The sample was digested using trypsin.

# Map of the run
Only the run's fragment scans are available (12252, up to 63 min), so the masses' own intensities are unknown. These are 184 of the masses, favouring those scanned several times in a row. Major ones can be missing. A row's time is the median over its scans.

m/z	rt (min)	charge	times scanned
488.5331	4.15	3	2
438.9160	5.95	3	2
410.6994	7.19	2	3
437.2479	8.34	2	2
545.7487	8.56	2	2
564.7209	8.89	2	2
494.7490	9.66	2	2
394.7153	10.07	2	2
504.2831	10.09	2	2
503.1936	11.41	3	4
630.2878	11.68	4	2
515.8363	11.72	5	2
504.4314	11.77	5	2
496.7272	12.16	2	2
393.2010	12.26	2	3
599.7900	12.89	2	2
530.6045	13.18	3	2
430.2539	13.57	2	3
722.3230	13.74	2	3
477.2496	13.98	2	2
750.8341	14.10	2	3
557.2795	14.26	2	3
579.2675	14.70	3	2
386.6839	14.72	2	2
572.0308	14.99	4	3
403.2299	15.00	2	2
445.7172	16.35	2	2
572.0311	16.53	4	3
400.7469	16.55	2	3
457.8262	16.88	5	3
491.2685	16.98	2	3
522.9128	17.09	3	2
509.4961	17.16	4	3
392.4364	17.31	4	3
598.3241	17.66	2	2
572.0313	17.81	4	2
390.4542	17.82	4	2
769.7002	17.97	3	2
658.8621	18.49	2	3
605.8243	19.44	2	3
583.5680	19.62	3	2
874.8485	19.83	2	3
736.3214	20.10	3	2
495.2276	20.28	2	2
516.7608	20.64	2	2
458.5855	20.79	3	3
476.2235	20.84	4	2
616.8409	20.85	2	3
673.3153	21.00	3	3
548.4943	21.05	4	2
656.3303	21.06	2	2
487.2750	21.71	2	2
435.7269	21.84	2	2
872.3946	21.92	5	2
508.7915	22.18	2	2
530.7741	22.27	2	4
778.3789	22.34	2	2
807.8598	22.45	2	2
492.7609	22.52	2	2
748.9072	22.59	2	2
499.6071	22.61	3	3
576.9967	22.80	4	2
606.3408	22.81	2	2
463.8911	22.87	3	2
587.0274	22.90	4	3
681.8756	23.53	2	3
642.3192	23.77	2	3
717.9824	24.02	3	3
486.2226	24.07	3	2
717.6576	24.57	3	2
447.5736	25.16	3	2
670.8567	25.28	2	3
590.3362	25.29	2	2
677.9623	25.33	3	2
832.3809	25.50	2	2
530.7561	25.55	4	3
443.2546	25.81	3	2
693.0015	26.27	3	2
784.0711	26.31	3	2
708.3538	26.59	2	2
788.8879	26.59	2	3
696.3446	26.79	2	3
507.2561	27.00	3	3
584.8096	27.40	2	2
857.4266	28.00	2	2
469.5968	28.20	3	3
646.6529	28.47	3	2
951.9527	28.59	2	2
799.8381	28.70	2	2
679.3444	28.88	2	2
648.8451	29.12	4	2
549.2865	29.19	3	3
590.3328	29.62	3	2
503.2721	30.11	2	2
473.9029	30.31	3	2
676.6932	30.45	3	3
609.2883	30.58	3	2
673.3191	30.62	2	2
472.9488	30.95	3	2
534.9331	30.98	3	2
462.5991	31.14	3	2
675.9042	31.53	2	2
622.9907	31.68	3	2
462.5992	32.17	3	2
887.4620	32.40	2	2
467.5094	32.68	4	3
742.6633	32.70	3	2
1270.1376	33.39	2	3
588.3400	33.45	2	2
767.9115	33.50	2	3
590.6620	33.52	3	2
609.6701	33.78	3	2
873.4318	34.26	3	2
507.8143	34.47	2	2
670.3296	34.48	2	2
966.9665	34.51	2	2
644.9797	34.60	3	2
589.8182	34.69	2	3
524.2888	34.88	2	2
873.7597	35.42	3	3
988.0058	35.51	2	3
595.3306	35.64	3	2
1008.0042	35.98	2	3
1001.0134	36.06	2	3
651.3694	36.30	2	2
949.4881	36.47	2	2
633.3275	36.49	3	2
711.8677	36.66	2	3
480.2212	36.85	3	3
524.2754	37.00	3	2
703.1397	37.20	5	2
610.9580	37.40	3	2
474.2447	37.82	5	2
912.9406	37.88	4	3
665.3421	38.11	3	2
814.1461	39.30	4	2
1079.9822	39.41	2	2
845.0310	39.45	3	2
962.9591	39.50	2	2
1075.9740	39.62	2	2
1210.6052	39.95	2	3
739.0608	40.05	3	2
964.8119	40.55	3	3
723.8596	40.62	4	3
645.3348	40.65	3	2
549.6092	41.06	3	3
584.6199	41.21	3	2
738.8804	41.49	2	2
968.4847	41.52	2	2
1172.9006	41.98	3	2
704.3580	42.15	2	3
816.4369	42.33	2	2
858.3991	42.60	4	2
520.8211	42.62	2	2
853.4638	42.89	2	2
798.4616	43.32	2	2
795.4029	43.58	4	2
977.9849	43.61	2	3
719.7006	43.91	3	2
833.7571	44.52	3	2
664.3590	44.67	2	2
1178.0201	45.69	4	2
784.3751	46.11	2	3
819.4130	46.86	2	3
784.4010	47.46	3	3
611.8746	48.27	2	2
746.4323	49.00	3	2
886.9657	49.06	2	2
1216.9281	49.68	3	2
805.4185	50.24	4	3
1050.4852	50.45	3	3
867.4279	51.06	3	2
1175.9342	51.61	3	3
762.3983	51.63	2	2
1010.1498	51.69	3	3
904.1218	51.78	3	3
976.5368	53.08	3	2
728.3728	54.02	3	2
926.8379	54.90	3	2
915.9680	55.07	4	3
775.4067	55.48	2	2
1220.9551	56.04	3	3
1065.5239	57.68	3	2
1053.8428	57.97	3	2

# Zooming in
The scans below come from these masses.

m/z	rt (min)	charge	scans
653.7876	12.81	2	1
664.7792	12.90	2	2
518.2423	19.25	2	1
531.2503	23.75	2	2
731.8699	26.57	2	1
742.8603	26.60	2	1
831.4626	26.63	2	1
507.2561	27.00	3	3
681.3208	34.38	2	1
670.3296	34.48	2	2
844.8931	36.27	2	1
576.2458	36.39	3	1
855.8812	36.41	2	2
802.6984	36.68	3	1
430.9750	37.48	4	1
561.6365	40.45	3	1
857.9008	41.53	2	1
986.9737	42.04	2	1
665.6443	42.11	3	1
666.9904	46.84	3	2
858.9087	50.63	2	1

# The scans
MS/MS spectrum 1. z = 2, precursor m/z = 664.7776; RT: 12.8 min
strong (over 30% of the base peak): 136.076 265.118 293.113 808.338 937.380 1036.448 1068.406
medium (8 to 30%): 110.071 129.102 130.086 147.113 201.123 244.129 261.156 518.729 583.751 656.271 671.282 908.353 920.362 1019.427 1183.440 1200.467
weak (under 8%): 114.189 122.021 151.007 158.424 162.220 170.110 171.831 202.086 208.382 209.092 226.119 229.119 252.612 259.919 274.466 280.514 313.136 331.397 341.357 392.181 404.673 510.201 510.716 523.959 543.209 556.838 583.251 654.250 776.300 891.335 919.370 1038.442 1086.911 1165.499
Best match: YEVEHC[+57.0215]LDNK with a sodium ion in place of a proton (+21.982 Da) (unlocalised) (prob. 0.90)
Peaks accounted for:
ion	m/z
y1	147.113
y2	261.156
y5	671.282
y6	808.338
y6(2+)	404.673
y7	937.380
y8	1036.448
y8(2+)	518.729
y9	1165.499
y9(2+)	583.251
b2	293.113
b3	392.181
b8	1068.406
y1-H2O	129.102
y1-NH3	130.086
y2-NH3	244.129
y5-NH3	654.250
y7-H2O	919.370
y7-NH3	920.362
y8-NH3	1019.427
a2	265.118
p-NH3(2+)	656.271
int EV-CO	201.123
int EV	229.119
Imm-H	110.071
Imm-Y	136.076
y9(2+) iso1	583.751

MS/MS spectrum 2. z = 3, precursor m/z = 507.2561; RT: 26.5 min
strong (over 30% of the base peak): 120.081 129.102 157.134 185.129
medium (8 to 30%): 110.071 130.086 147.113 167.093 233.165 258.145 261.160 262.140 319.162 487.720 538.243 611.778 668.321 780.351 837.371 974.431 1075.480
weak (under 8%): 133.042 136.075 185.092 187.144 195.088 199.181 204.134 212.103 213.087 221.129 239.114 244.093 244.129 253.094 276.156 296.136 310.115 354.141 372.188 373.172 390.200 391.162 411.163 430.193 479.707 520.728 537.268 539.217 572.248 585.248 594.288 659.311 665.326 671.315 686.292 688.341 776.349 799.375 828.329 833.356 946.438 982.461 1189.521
Best match: ALLFTH[+57.0215]DQFQDK (prob. 0.55); alternatively ALLFTHD[+57.0215]QFQDK (prob. 0.20)
The doubt is over which residue is modified.
Peaks accounted for (best match):
ion	m/z
y1	147.113
y2	262.140
y3	390.200
y4	537.268
y5	665.326
y6	780.351
y7	974.431
y7(2+)	487.720
y8	1075.480
y8(2+)	538.243
y9(2+)	611.778
y10(2+)	668.321
b2	185.129
y1-H2O	129.102
y1-NH3	130.086
y2-H2O	244.129
y3-H2O	372.188
y3-NH3	373.172
y10-H2O(2+)	659.311
a2	157.134
int LF-CO	233.165
int DQ	244.093
int LF	261.160
int TH[+57.0215]	296.136
int H[+57.0215]D	310.115
int DQF	391.162
int TH[+57.0215]D	411.163
int TH[+57.0215]DQ	539.217
Imm-H	110.071
Imm-F	120.081

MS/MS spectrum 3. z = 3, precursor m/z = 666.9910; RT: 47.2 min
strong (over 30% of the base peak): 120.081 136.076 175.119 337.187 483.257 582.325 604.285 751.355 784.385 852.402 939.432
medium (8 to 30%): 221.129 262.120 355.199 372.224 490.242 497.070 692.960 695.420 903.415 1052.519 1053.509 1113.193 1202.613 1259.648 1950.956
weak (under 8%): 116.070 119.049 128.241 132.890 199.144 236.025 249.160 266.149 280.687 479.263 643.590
Best match: [+26.0157]-LSQQVSDYLSTFNWER (prob. 0.90)
Peaks accounted for:
ion	m/z
y1	175.119
y3	490.242
y4	604.285
y5	751.355
y6	852.402
y7	939.432
y8	1052.519
b3	355.199
b4	483.257
b5	582.325
b7	784.385
b3-H2O	337.187
a2	199.144
int FN	262.120
Imm-F	120.081
Imm-Y	136.076

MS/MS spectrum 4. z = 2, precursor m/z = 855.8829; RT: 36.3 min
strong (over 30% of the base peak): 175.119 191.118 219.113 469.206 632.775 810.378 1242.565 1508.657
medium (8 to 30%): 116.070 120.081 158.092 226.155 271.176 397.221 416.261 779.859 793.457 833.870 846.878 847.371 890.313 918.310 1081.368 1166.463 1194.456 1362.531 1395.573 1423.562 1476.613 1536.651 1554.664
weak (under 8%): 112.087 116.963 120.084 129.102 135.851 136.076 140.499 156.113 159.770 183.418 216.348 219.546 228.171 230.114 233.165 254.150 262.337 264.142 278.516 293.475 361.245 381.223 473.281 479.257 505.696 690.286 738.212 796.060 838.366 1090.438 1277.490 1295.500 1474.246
Best match: AFLDC[+57.0215]C[+57.0215]EYITQLR with a sodium ion in place of a proton (+21.982 Da) (unlocalised) (prob. 0.90)
Peaks accounted for:
ion	m/z
y1	175.119
y3	416.261
y6	793.457
y9	1242.565
y10(2+)	690.286
b2	219.113
b4	469.206
b7	918.310
b8	1081.368
b9	1194.456
b10	1295.500
b11	1423.562
b12	1536.651
y1-NH3	158.092
y2-NH3	271.176
y10-NH3	1362.531
b10-H2O	1277.490
a2	191.118
a7	890.313
a9	1166.463
a11	1395.573
a12	1508.657
p-H2O(2+)	846.878
p-NH3(2+)	847.371
int TQ	230.114
Imm-R-NH3	112.087
Imm-F	120.081
Imm-Y	136.076

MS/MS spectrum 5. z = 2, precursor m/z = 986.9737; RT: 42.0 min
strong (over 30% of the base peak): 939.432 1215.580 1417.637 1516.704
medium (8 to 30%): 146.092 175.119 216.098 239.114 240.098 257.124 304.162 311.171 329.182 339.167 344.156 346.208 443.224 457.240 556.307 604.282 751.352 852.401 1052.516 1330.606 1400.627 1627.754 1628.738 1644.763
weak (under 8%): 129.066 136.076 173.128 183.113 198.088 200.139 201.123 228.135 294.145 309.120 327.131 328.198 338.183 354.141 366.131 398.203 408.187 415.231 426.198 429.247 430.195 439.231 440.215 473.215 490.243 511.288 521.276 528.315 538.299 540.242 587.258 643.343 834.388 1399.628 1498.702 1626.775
Against scan 3, this peptide measures about 26.02 Da lighter. Recurring here: that scan's y1, y3, y4, y5, y6, y7 and y8. Moved by the same mass: scan 3's b3 to 329.182, b4 to 457.240, b5 to 556.307.
Best match: LSQQVSDYLSTFNWER (prob. 0.99)
Peaks accounted for:
ion	m/z
y1	175.119
y2	304.162
y3	490.243
y4	604.282
y5	751.352
y6	852.401
y7	939.432
y8	1052.516
y9	1215.580
y10	1330.606
y11	1417.637
y12	1516.704
y13	1644.763
b2	201.123
b3	329.182
b4	457.240
b5	556.307
b6	643.343
y3-NH3	473.215
y4-NH3	587.258
y6-H2O	834.388
y11-H2O	1399.628
y12-H2O	1498.702
b2-H2O	183.113
b3-H2O	311.171
b4-H2O	439.231
b4-NH3	440.215
b5-H2O	538.299
a2	173.128
a4	429.247
a5	528.315
int SQ-H2O	198.088
int QV-CO	200.139
int SQ	216.098
int QV	228.135
int QQ	257.124
int SQQ	344.156
int SDY	366.131
int QVSD	430.195
int SQQV	443.224
Imm-Y	136.076
y11-H2O iso1	1400.627

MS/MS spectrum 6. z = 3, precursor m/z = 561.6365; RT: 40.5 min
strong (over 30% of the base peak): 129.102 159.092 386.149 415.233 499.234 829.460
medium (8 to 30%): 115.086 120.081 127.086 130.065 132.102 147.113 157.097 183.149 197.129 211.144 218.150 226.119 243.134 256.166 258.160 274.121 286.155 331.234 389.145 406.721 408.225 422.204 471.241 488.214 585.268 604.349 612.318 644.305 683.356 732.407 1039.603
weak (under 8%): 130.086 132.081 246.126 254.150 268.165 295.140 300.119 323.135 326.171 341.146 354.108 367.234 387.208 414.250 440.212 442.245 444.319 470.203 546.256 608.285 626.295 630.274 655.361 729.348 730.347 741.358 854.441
Best match: GVVWSDPLPQC[+57.0215]IIAK (prob. 0.99)
Peaks accounted for:
ion	m/z
y1	147.113
y2	218.150
y3	331.234
y4	444.319
y5	604.349
y6	732.407
y7	829.460
y7(2+)	415.233
y9	1039.603
b2	157.097
b3	256.166
b4	442.245
b6	644.305
b7	741.358
b8	854.441
y1-NH3	130.086
y7-NH3(2+)	406.721
b6-H2O	626.295
a2	129.102
a4	414.250
int PL-CO	183.149
int PL	211.144
int PQ	226.119
int WS-CO	246.126
int VW-CO	258.160
int WS	274.121
int VW	286.155
int SDP	300.119
int DPL	326.171
int PQC[+57.0215]	386.149
int C[+57.0215]II	387.208
int WSD	389.145
int VWSD	488.214
int LPQC[+57.0215]	499.234
int PQC[+57.0215]II	612.318
int PQC[+57.0215]IIA	683.356
Imm-W	159.092

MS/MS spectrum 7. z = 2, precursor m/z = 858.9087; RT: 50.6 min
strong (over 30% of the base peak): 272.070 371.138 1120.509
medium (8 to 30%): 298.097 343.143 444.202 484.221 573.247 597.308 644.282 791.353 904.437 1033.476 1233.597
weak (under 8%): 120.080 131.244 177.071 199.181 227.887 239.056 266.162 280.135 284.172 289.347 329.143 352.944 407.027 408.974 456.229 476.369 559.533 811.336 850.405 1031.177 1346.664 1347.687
Best match: C[+57.0215]Q[-17.0265]VLLSELFAEC[+57.0215]HK (prob. 0.75)
Peaks accounted for:
ion	m/z
y2	284.172
y3	444.202
y4	573.247
y5	644.282
y6	791.353
y7	904.437
y8	1033.476
y9	1120.509
y10	1233.597
y11	1346.664
b2	272.070
b3	371.138
b4	484.221
b5	597.308
y2-H2O	266.162
a3	343.143
a4	456.229
int C[+57.0215]H	298.097
Imm-F	120.080

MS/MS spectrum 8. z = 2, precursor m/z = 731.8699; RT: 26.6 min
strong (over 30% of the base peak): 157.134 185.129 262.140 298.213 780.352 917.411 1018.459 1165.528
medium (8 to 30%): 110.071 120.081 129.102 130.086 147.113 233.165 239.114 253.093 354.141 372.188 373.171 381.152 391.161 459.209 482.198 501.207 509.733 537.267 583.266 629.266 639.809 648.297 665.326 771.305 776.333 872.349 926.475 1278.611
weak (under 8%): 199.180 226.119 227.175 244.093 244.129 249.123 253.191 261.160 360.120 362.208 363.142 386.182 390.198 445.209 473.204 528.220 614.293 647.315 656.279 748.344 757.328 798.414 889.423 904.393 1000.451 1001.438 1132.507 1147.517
Best match: ALLFTHDQFQDK (prob. 0.99)
Peaks accounted for:
ion	m/z
y1	147.113
y2	262.140
y3	390.198
y4	537.267
y5	665.326
y6	780.352
y7	917.411
y7(2+)	459.209
y8	1018.459
y8(2+)	509.733
y9	1165.528
y9(2+)	583.266
y10	1278.611
y10(2+)	639.809
b2	185.129
b3	298.213
b7	798.414
b8	926.475
y1-H2O	129.102
y1-NH3	130.086
y2-H2O	244.129
y3-H2O	372.188
y3-NH3	373.171
y5-H2O	647.315
y5-NH3	648.297
y8-H2O	1000.451
y8-NH3	1001.438
y9-H2O	1147.517
a2	157.134
int LL-CO	199.180
int LL	227.175
int LF-CO	233.165
int TH	239.114
int DQ	244.093
int FT	249.123
int HD	253.093
int LF	261.160
int THD	354.141
int LFT	362.208
int HDQ	381.152
int FTH	386.182
int DQF	391.161
int THDQ	482.198
int FTHD	501.207
int HDQF	528.220
Imm-H	110.071
Imm-F	120.081

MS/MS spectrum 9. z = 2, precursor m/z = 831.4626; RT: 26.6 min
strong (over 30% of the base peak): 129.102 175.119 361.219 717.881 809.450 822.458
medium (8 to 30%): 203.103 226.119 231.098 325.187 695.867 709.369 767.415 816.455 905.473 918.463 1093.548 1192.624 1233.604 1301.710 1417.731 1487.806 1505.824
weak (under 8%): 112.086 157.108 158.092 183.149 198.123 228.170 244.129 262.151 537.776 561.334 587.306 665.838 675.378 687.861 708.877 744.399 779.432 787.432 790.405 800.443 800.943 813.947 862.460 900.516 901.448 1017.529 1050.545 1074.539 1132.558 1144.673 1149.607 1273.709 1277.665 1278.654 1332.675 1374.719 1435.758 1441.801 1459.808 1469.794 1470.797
Best match: KVPQVSTPTLVEVSR + a sodium ion in place of a proton (+21.982 Da) (site open) (prob. 0.40)
Peaks accounted for:
ion	m/z
y1	175.119
y2	262.151
y3	361.219
y13(2+)	717.881
y14(2+)	767.415
b2	228.170
b12	1301.710
b14	1487.806
y1-H2O	157.108
y1-NH3	158.092
y8-NH3	905.473
y10-NH3	1093.548
y11-NH3	1192.624
y13-NH3	1417.731
y13-H2O(2+)	708.877
y13-NH3(2+)	709.369
b14-H2O	1469.794
a12	1273.709
a14	1459.808
p-H2O(2+)	822.458
int PQ-CO	198.123
int PQ	226.119
int VPQ	325.187
Imm-R-NH3	112.086
b14-H2O iso1	1470.797

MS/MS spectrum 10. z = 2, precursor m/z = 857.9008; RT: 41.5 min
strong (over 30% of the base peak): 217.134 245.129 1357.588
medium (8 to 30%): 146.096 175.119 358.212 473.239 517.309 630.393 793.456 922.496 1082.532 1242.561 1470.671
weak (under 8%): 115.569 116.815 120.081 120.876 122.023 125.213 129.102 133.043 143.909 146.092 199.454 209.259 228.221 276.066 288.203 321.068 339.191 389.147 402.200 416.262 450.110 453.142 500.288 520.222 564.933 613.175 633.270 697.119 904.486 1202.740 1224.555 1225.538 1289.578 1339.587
Against scan 4, the neutral mass is about 4.04 Da heavier. The peaks in common include scan 4's y1, y3, y6 and y9. Shifted by that mass: scan 4's b4 to 473.239.
Best match: [+26.0157]-AFLDC[+57.0215]C[+57.0215]EYITQLR (prob. 0.85)
Peaks accounted for:
ion	m/z
y1	175.119
y2	288.203
y3	416.262
y4	517.309
y5	630.393
y6	793.456
y7	922.496
y8	1082.532
y9	1242.561
y10	1357.588
y11	1470.671
b2	245.129
b3	358.212
b4	473.239
b5	633.270
y4-NH3	500.288
y7-H2O	904.486
y9-H2O	1224.555
y9-NH3	1225.538
y10-H2O	1339.587
a2	217.134
int DC[+57.0215]	276.066
int C[+57.0215]C[+57.0215]	321.068
int LDC[+57.0215]	389.147
int C[+57.0215]C[+57.0215]E	450.110
int C[+57.0215]EY	453.142
int C[+57.0215]C[+57.0215]EY	613.175
Imm-F	120.081
Imm-C(cam)	133.043

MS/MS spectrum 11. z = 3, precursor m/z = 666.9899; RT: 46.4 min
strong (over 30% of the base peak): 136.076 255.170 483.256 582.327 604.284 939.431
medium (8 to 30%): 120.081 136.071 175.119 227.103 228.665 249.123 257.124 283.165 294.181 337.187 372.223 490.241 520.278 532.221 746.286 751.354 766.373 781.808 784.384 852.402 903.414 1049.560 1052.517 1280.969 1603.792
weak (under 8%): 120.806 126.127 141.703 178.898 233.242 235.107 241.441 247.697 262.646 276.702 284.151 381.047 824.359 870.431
The same precursor as scan 3. Shared peaks include scan 3's b7, y1, y3, y4, y5, y6, y7 and y8.
Best match: [+26.0157]-LSQQVSDYLSTFNWER (prob. 0.90)
Peaks accounted for:
ion	m/z
y1	175.119
y3	490.241
y4	604.284
y5	751.354
y6	852.402
y7	939.431
y8	1052.517
b4	483.256
b5	582.327
b7	784.384
b3-H2O	337.187
b7-H2O	766.373
int TF	249.123
int QQ	257.124
Imm-F	120.081
Imm-Y	136.076

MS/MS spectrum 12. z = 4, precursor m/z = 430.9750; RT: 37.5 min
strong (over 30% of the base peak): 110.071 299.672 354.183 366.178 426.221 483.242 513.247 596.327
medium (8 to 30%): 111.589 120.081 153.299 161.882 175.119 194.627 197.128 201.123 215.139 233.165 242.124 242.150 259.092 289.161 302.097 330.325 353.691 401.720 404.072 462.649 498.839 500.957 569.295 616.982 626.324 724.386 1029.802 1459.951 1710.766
Best match: DLHFLEELQLGHNR (prob. 0.99)
Peaks accounted for:
ion	m/z
y1	175.119
y2	289.161
y3	426.221
y4	483.242
y4(2+)	242.124
y5	596.327
y6	724.386
b3	366.178
b4	513.247
b5	626.324
y6-NH3(2+)	354.183
a2	201.123
int LQ	242.150
int EE	259.092
Imm-H	110.071
Imm-F	120.081

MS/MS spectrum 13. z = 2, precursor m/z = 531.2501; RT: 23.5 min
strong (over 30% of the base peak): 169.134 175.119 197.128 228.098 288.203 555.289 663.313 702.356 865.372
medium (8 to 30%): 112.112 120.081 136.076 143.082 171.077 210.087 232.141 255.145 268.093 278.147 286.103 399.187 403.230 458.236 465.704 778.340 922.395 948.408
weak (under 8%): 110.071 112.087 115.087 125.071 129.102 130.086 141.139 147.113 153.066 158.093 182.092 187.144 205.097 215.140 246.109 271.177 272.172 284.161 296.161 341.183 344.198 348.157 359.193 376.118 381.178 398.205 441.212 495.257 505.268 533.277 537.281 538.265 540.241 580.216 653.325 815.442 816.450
Best match: [+26.0157]-LGSDMEDLR (prob. 0.85)
Peaks accounted for:
ion	m/z
y1	175.119
y2	288.203
y3	403.230
y5	663.313
y6	778.340
y7	865.372
y8	922.395
b2	197.128
b3	284.161
b4	399.187
y1-NH3	158.093
y2-NH3	271.177
b4-H2O	381.178
a1	112.112
a2	169.134
int DME	376.118
Imm-R-NH3	112.087

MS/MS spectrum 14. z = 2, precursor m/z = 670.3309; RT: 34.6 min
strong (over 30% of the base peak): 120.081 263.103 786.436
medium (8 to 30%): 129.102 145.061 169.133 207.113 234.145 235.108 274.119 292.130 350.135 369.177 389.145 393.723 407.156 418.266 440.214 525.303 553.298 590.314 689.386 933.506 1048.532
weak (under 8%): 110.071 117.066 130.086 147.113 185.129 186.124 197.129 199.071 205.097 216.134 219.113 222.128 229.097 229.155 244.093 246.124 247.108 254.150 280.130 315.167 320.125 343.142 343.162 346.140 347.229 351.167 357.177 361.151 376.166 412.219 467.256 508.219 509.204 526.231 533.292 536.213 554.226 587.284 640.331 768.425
Best match: GSFDFPVGDAISK (prob. 0.99)
Peaks accounted for:
ion	m/z
y1	147.113
y2	234.145
y3	347.229
y4	418.266
y5	533.292
y6	590.314
y7	689.386
y8	786.436
y8(2+)	393.723
y9	933.506
y9(2+)	467.256
y10	1048.532
b2	145.061
b3	292.130
b4	407.156
b5	554.226
y1-H2O	129.102
y1-NH3	130.086
y2-H2O	216.134
y8-H2O	768.425
b3-H2O	274.119
b4-H2O	389.145
b5-H2O	536.213
a2	117.066
a5	526.231
int PV-CO	169.133
int AI	185.129
int PV	197.129
int SF-CO	207.113
int SF	235.108
int GDA	244.093
int PVG	254.150
int FD	263.103
int VGDA	343.162
int SFD	350.135
int GDAI	357.177
int PVGD	369.177
int PVGDA	440.214
int PVGDAI	553.298
Imm-F	120.081

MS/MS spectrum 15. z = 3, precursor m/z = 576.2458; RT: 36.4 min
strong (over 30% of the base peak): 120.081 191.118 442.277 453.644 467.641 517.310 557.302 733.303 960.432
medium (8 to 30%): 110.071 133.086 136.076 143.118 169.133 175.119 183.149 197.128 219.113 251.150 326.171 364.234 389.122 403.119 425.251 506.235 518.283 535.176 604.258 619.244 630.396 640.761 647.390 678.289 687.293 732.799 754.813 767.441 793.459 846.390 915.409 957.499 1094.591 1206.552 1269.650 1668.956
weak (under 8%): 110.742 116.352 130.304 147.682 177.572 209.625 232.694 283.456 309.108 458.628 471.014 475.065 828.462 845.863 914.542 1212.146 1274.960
Against scan 10, the neutral mass is about 11.93 Da heavier. Shared peaks include that scan's y1, y4, y5 and y6.
Best match: AFLDC[+57.0215]C[+57.0215]EYITQLR plus a calcium ion in place of two protons (+37.947 Da), site not determined (prob. 0.90)
Peaks accounted for:
ion	m/z
y1	175.119
y4	517.310
y5	630.396
y6	793.459
y9(2+)	640.761
y11(2+)	754.813
b2	219.113
a2	191.118
Imm-F	120.081
Imm-Y	136.076

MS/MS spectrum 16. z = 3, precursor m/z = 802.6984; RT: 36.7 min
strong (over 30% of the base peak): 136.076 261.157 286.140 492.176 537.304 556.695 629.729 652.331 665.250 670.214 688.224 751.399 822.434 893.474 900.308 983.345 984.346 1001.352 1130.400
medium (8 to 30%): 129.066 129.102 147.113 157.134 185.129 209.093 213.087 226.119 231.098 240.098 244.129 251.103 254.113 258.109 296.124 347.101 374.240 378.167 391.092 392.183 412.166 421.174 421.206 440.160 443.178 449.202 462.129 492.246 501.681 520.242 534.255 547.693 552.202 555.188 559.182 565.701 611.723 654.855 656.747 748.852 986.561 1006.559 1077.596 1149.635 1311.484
Best match: EPAC[+57.0215]DDPDTEQAALAAVDYINK (prob. 0.99)
Peaks accounted for:
ion	m/z
y1	147.113
y2	261.157
y3	374.240
y4	537.304
y5	652.331
y6	751.399
y7	822.434
y8	893.474
y9	1006.559
y10	1077.596
b6	688.224
b8	900.308
b9	1001.352
b10	1130.400
y1-H2O	129.102
y2-NH3	244.129
b2-H2O	209.093
b4-H2O	440.160
b5-H2O	555.188
b6-H2O	670.214
b9-H2O	983.345
b12-H2O	1311.484
int AL-CO	157.134
int AL	185.129
int DP	213.087
int TE	231.098
int EQ-H2O	240.098
int EQ	258.109
int AVD	286.140
int AC[+57.0215]D	347.101
int VDY	378.167
int C[+57.0215]DD	391.092
int DYI	392.183
int PDTE	443.178
int AVDY	449.202
int AC[+57.0215]DD	462.129
int PAC[+57.0215]DD	559.182
Imm-Y	136.076
b9-H2O iso1	984.346

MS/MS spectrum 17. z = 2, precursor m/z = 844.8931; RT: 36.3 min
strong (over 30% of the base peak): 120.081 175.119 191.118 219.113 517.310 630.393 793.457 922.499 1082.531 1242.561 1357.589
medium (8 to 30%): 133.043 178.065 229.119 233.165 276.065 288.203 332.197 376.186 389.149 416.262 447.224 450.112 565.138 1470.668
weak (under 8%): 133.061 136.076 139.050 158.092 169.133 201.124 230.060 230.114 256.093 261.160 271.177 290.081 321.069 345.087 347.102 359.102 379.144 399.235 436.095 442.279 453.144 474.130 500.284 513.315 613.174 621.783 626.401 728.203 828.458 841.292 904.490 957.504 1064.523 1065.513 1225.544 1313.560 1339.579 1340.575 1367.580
Relative to scan 4, this peptide measures about 21.98 Da lighter. Recurring here: scan 4's b2, y1, y3, y6 and y9. Shifted by that mass: that scan's b4 to 447.224.
Best match: AFLDC[+57.0215]C[+57.0215]EYITQLR (prob. 0.99)
Peaks accounted for:
ion	m/z
y1	175.119
y2	288.203
y3	416.262
y4	517.310
y5	630.393
y6	793.457
y7	922.499
y8	1082.531
y9	1242.561
y9(2+)	621.783
y10	1357.589
y11	1470.668
b2	219.113
b3	332.197
b4	447.224
y1-NH3	158.092
y2-NH3	271.177
y3-NH3	399.235
y4-NH3	500.284
y7-H2O	904.490
y8-H2O	1064.523
y8-NH3	1065.513
y9-NH3	1225.544
y10-H2O	1339.579
a2	191.118
int LD-CO	201.124
int LD	229.119
int TQ	230.114
int FL-CO	233.165
int FL	261.160
int DC[+57.0215]	276.065
int C[+57.0215]E	290.081
int C[+57.0215]C[+57.0215]	321.069
int FLD	376.186
int LDC[+57.0215]	389.149
int DC[+57.0215]C[+57.0215]	436.095
int C[+57.0215]C[+57.0215]E	450.112
int C[+57.0215]EY	453.144
int DC[+57.0215]C[+57.0215]E	565.138
int C[+57.0215]C[+57.0215]EY	613.174
Imm-F	120.081
Imm-C(cam)	133.043
Imm-Y	136.076
y10-H2O iso1	1340.575
Apparently also in the isolation window: SGTHTLPVEQGDMQGHFSMSVPVESDIAPVAR [z=4] - y4 442.279, y5 513.315, y6 626.401, y8 828.458, y9 957.504

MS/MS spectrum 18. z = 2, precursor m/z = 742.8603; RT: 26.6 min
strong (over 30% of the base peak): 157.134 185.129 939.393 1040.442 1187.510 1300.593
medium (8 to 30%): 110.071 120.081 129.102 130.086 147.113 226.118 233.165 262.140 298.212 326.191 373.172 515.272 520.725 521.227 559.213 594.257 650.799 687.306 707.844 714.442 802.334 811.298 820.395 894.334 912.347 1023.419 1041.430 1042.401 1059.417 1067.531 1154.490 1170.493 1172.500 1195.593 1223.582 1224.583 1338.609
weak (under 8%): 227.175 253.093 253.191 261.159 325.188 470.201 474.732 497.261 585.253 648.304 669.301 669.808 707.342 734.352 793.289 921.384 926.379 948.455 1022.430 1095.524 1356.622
Compared with scan 8, the neutral mass is about 21.98 Da heavier. Recurring here: scan 8's b2, b3, y1 and y2. Shifted by that mass, divided by the ion's charge: scan 8's b7 to 820.395, b8 to 948.455, y6 to 802.334, y7 to 939.393, y7(2+) to 470.201.
Best match: ALLFTHDQFQDK plus a sodium ion in place of a proton (+21.982 Da), site not determined (prob. 0.90)
Peaks accounted for:
ion	m/z
y1	147.113
y2	262.140
y6	802.334
y7	939.393
y7(2+)	470.201
y8	1040.442
y8(2+)	520.725
y9	1187.510
y9(2+)	594.257
y10	1300.593
y10(2+)	650.799
y11(2+)	707.342
b2	185.129
b3	298.212
b7	820.395
b8	948.455
b8(2+)	474.732
b9	1095.524
b10	1223.582
b11	1338.609
b11(2+)	669.808
y1-H2O	129.102
y1-NH3	130.086
y3-NH3	373.172
y5-NH3	648.304
y7-H2O	921.384
y8-H2O	1022.430
y8-NH3	1023.419
y9-NH3	1170.493
y9-H2O(2+)	585.253
a2	157.134
a9	1067.531
a10	1195.593
p-NH3(2+)	734.352
int LL	227.175
int LF-CO	233.165
int LF	261.159
Imm-H	110.071
Imm-F	120.081
y8(2+) iso1	521.227
y11(2+) iso1	707.844
b10 iso1	1224.583

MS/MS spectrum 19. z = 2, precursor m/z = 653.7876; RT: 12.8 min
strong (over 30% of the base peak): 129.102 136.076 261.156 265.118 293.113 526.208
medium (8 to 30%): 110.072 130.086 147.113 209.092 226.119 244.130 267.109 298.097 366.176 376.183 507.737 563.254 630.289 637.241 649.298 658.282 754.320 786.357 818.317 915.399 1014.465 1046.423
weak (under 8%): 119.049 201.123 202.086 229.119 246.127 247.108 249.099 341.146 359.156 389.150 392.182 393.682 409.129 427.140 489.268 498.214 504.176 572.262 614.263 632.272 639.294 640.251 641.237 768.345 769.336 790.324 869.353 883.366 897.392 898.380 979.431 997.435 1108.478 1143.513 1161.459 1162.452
Relative to scan 1, this peptide measures about 21.98 Da lighter. Shared peaks include scan 1's b2, b3, y1 and y2. Shifted by that mass, divided by the ion's charge: scan 1's b8 to 1046.423, y5 to 649.298, y6 to 786.357, y6(2+) to 393.682, y7 to 915.399.
Best match: YEVEHC[+57.0215]LDNK (prob. 0.99)
Peaks accounted for:
ion	m/z
y1	147.113
y2	261.156
y3	376.183
y4	489.268
y5	649.298
y6	786.357
y6(2+)	393.682
y7	915.399
y8	1014.465
y8(2+)	507.737
y9	1143.513
y9(2+)	572.262
b2	293.113
b3	392.182
b5	658.282
b6	818.317
b8	1046.423
y1-H2O	129.102
y1-NH3	130.086
y2-NH3	244.130
y3-NH3	359.156
y5-NH3	632.272
y6-H2O	768.345
y6-NH3	769.336
y7-H2O	897.392
y7-NH3	898.380
y8-NH3	997.435
y9-H2O(2+)	563.254
a2	265.118
a5	630.289
a6	790.324
int EV-CO	201.123
int EV	229.119
int EH-H2O	249.099
int EH	267.109
int HC[+57.0215]	298.097
int VEH	366.176
int C[+57.0215]LD	389.150
int EHC[+57.0215]-H2O	409.129
int EHC[+57.0215]	427.140
int VEHC[+57.0215]	526.208
Imm-H	110.072
Imm-Y	136.076

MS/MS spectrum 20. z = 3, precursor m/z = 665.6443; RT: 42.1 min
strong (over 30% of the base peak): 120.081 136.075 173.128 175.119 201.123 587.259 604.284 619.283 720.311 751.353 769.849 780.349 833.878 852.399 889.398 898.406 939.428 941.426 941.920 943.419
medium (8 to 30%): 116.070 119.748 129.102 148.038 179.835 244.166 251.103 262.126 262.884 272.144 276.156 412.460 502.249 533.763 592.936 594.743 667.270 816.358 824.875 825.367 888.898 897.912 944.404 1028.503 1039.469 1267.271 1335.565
Against scan 5, this peptide measures about 21.98 Da heavier. Recurring here: scan 5's b2, y1, y4, y5, y6 and y7.
Best match: LSQQVSDYLSTFNWER and a sodium ion in place of a proton (+21.982 Da), position not fixed by the fragments (prob. 0.90)
Peaks accounted for:
ion	m/z
y1	175.119
y4	604.284
y5	751.353
y6	852.399
y7	939.428
y11(2+)	720.311
y12(2+)	769.849
y13(2+)	833.878
y14(2+)	897.912
y15(2+)	941.426
b2	201.123
b7	780.349
b8	943.419
y4-NH3	587.259
y10-NH3	1335.565
y13-H2O(2+)	824.875
y13-NH3(2+)	825.367
y14-H2O(2+)	888.898
y14-NH3(2+)	889.398
b9-NH3	1039.469
a2	173.128
Imm-F	120.081
Imm-Y	136.075
y14(2+) iso1	898.406
y15(2+) iso1	941.920

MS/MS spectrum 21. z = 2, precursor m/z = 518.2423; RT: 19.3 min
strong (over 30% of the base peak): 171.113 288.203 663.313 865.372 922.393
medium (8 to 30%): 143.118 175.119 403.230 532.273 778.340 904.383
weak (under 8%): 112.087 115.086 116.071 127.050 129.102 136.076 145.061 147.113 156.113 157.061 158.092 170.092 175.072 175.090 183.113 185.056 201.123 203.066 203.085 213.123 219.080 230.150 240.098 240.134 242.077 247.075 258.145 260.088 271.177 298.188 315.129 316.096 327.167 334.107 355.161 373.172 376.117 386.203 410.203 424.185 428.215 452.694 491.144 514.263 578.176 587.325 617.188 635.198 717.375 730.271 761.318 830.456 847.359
Against scan 13, this peptide measures about 26.02 Da lighter. Shared peaks include scan 13's y1, y2, y3, y5, y6, y7 and y8. Shifted by that mass: that scan's b2 to 171.113, b3 to 258.145, b4 to 373.172.
Best match: LGSDMEDLR (prob. 0.99)
Peaks accounted for:
ion	m/z
y1	175.119
y2	288.203
y3	403.230
y4	532.273
y5	663.313
y6	778.340
y7	865.372
y8	922.393
b2	171.113
b3	258.145
b4	373.172
y1-NH3	158.092
y2-NH3	271.177
y3-NH3	386.203
y4-H2O	514.263
y6-NH3	761.318
y7-H2O	847.359
y7-H2O(2+)	424.185
y8-H2O	904.383
y8-H2O(2+)	452.694
b3-H2O	240.134
b4-H2O	355.161
b7-H2O	730.271
a2	143.118
a3	230.150
int GS-H2O	127.050
int GS	145.061
int SD-CO	175.072
int SD-H2O	185.056
int SD	203.066
int DM-CO	219.080
int GSD-H2O	242.077
int DM	247.075
int GSD	260.088
int SDM-H2O	316.096
int SDM	334.107
int DME	376.117
int DMED	491.144
Imm-R-NH3	112.087

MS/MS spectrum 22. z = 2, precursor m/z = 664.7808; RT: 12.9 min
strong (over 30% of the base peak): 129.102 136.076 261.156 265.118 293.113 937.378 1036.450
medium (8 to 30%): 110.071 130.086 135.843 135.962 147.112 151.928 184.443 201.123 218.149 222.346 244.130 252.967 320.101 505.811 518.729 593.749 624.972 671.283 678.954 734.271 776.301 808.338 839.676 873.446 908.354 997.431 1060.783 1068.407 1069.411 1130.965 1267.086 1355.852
The same precursor as scan 1 and at about the same time. Shared peaks include that scan's b8, y1, y2, y5, y6, y7, y8 and y8(2+).
Best match: YEVEHC[+57.0215]LDNK + a sodium ion in place of a proton (+21.982 Da) (site open) (prob. 0.90)
Peaks accounted for:
ion	m/z
y1	147.112
y2	261.156
y5	671.283
y6	808.338
y7	937.378
y8	1036.450
y8(2+)	518.729
b2	293.113
b8	1068.407
y1-H2O	129.102
y1-NH3	130.086
y2-NH3	244.130
a2	265.118
Imm-H	110.071
Imm-Y	136.076
b8 iso1	1069.411

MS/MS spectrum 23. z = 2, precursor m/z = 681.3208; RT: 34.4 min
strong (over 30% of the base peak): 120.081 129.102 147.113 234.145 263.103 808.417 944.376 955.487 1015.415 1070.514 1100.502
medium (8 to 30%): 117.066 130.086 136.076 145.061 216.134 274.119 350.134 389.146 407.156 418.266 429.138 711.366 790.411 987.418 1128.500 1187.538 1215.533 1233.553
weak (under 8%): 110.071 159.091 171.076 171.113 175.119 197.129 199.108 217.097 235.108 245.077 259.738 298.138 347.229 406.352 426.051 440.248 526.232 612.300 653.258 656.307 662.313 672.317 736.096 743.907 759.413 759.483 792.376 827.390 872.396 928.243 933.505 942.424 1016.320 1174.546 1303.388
Relative to scan 14, the neutral mass is about 21.98 Da heavier. The peaks in common include scan 14's b2, b4, y1, y2, y3 and y4. Moved by the same mass: that scan's y6 to 612.300, y7 to 711.366, y8 to 808.417, y9 to 955.487, y10 to 1070.514.
Best match: GSFDFPVGDAISK + a sodium ion in place of a proton (+21.982 Da) (site open) (prob. 0.90)
Peaks accounted for:
ion	m/z
y1	147.113
y2	234.145
y3	347.229
y4	418.266
y6	612.300
y7	711.366
y8	808.417
y9	955.487
y10	1070.514
b2	145.061
b4	407.156
b9	944.376
b10	1015.415
b11	1128.500
b12	1215.533
y1-H2O	129.102
y1-NH3	130.086
y2-H2O	216.134
y6-NH3(2+)	298.138
y8-H2O	790.411
b3-H2O	274.119
b4-H2O	389.146
a2	117.066
a10	987.418
a11	1100.502
a12	1187.538
p-H2O(2+)	672.317
int PV	197.129
int SF-H2O	217.097
int SF	235.108
int FD	263.103
int SFD	350.134
Imm-F	120.081

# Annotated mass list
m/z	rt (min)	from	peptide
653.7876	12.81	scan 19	YEVEHC[+57.0215]LDNK
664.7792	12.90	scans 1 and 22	YEVEHC[+57.0215]LDNK + a sodium ion in place of a proton (+21.982 Da) (site open)
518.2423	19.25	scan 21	LGSDMEDLR
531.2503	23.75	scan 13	[+26.0157]-LGSDMEDLR
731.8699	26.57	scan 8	ALLFTHDQFQDK
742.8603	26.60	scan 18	ALLFTHDQFQDK, carrying a sodium ion in place of a proton (+21.982 Da) at an undetermined site
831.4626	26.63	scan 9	KVPQVSTPTLVEVSR with a sodium ion in place of a proton (+21.982 Da) (unlocalised) (only a guess)
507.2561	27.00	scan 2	ALLFTH[+57.0215]DQFQDK (uncertain)
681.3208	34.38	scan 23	GSFDFPVGDAISK plus a sodium ion in place of a proton (+21.982 Da), site not determined
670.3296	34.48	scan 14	GSFDFPVGDAISK
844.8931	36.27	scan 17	AFLDC[+57.0215]C[+57.0215]EYITQLR
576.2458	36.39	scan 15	AFLDC[+57.0215]C[+57.0215]EYITQLR and a calcium ion in place of two protons (+37.947 Da), position not fixed by the fragments
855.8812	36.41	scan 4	AFLDC[+57.0215]C[+57.0215]EYITQLR plus a sodium ion in place of a proton (+21.982 Da), site not determined
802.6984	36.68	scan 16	EPAC[+57.0215]DDPDTEQAALAAVDYINK
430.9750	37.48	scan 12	DLHFLEELQLGHNR
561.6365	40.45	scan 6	GVVWSDPLPQC[+57.0215]IIAK
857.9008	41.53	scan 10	[+26.0157]-AFLDC[+57.0215]C[+57.0215]EYITQLR
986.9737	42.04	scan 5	LSQQVSDYLSTFNWER
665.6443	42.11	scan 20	LSQQVSDYLSTFNWER with a sodium ion in place of a proton (+21.982 Da); the site is not settled
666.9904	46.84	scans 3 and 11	[+26.0157]-LSQQVSDYLSTFNWER
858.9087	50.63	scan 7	C[+57.0215]Q[-17.0265]VLLSELFAEC[+57.0215]HK (uncertain)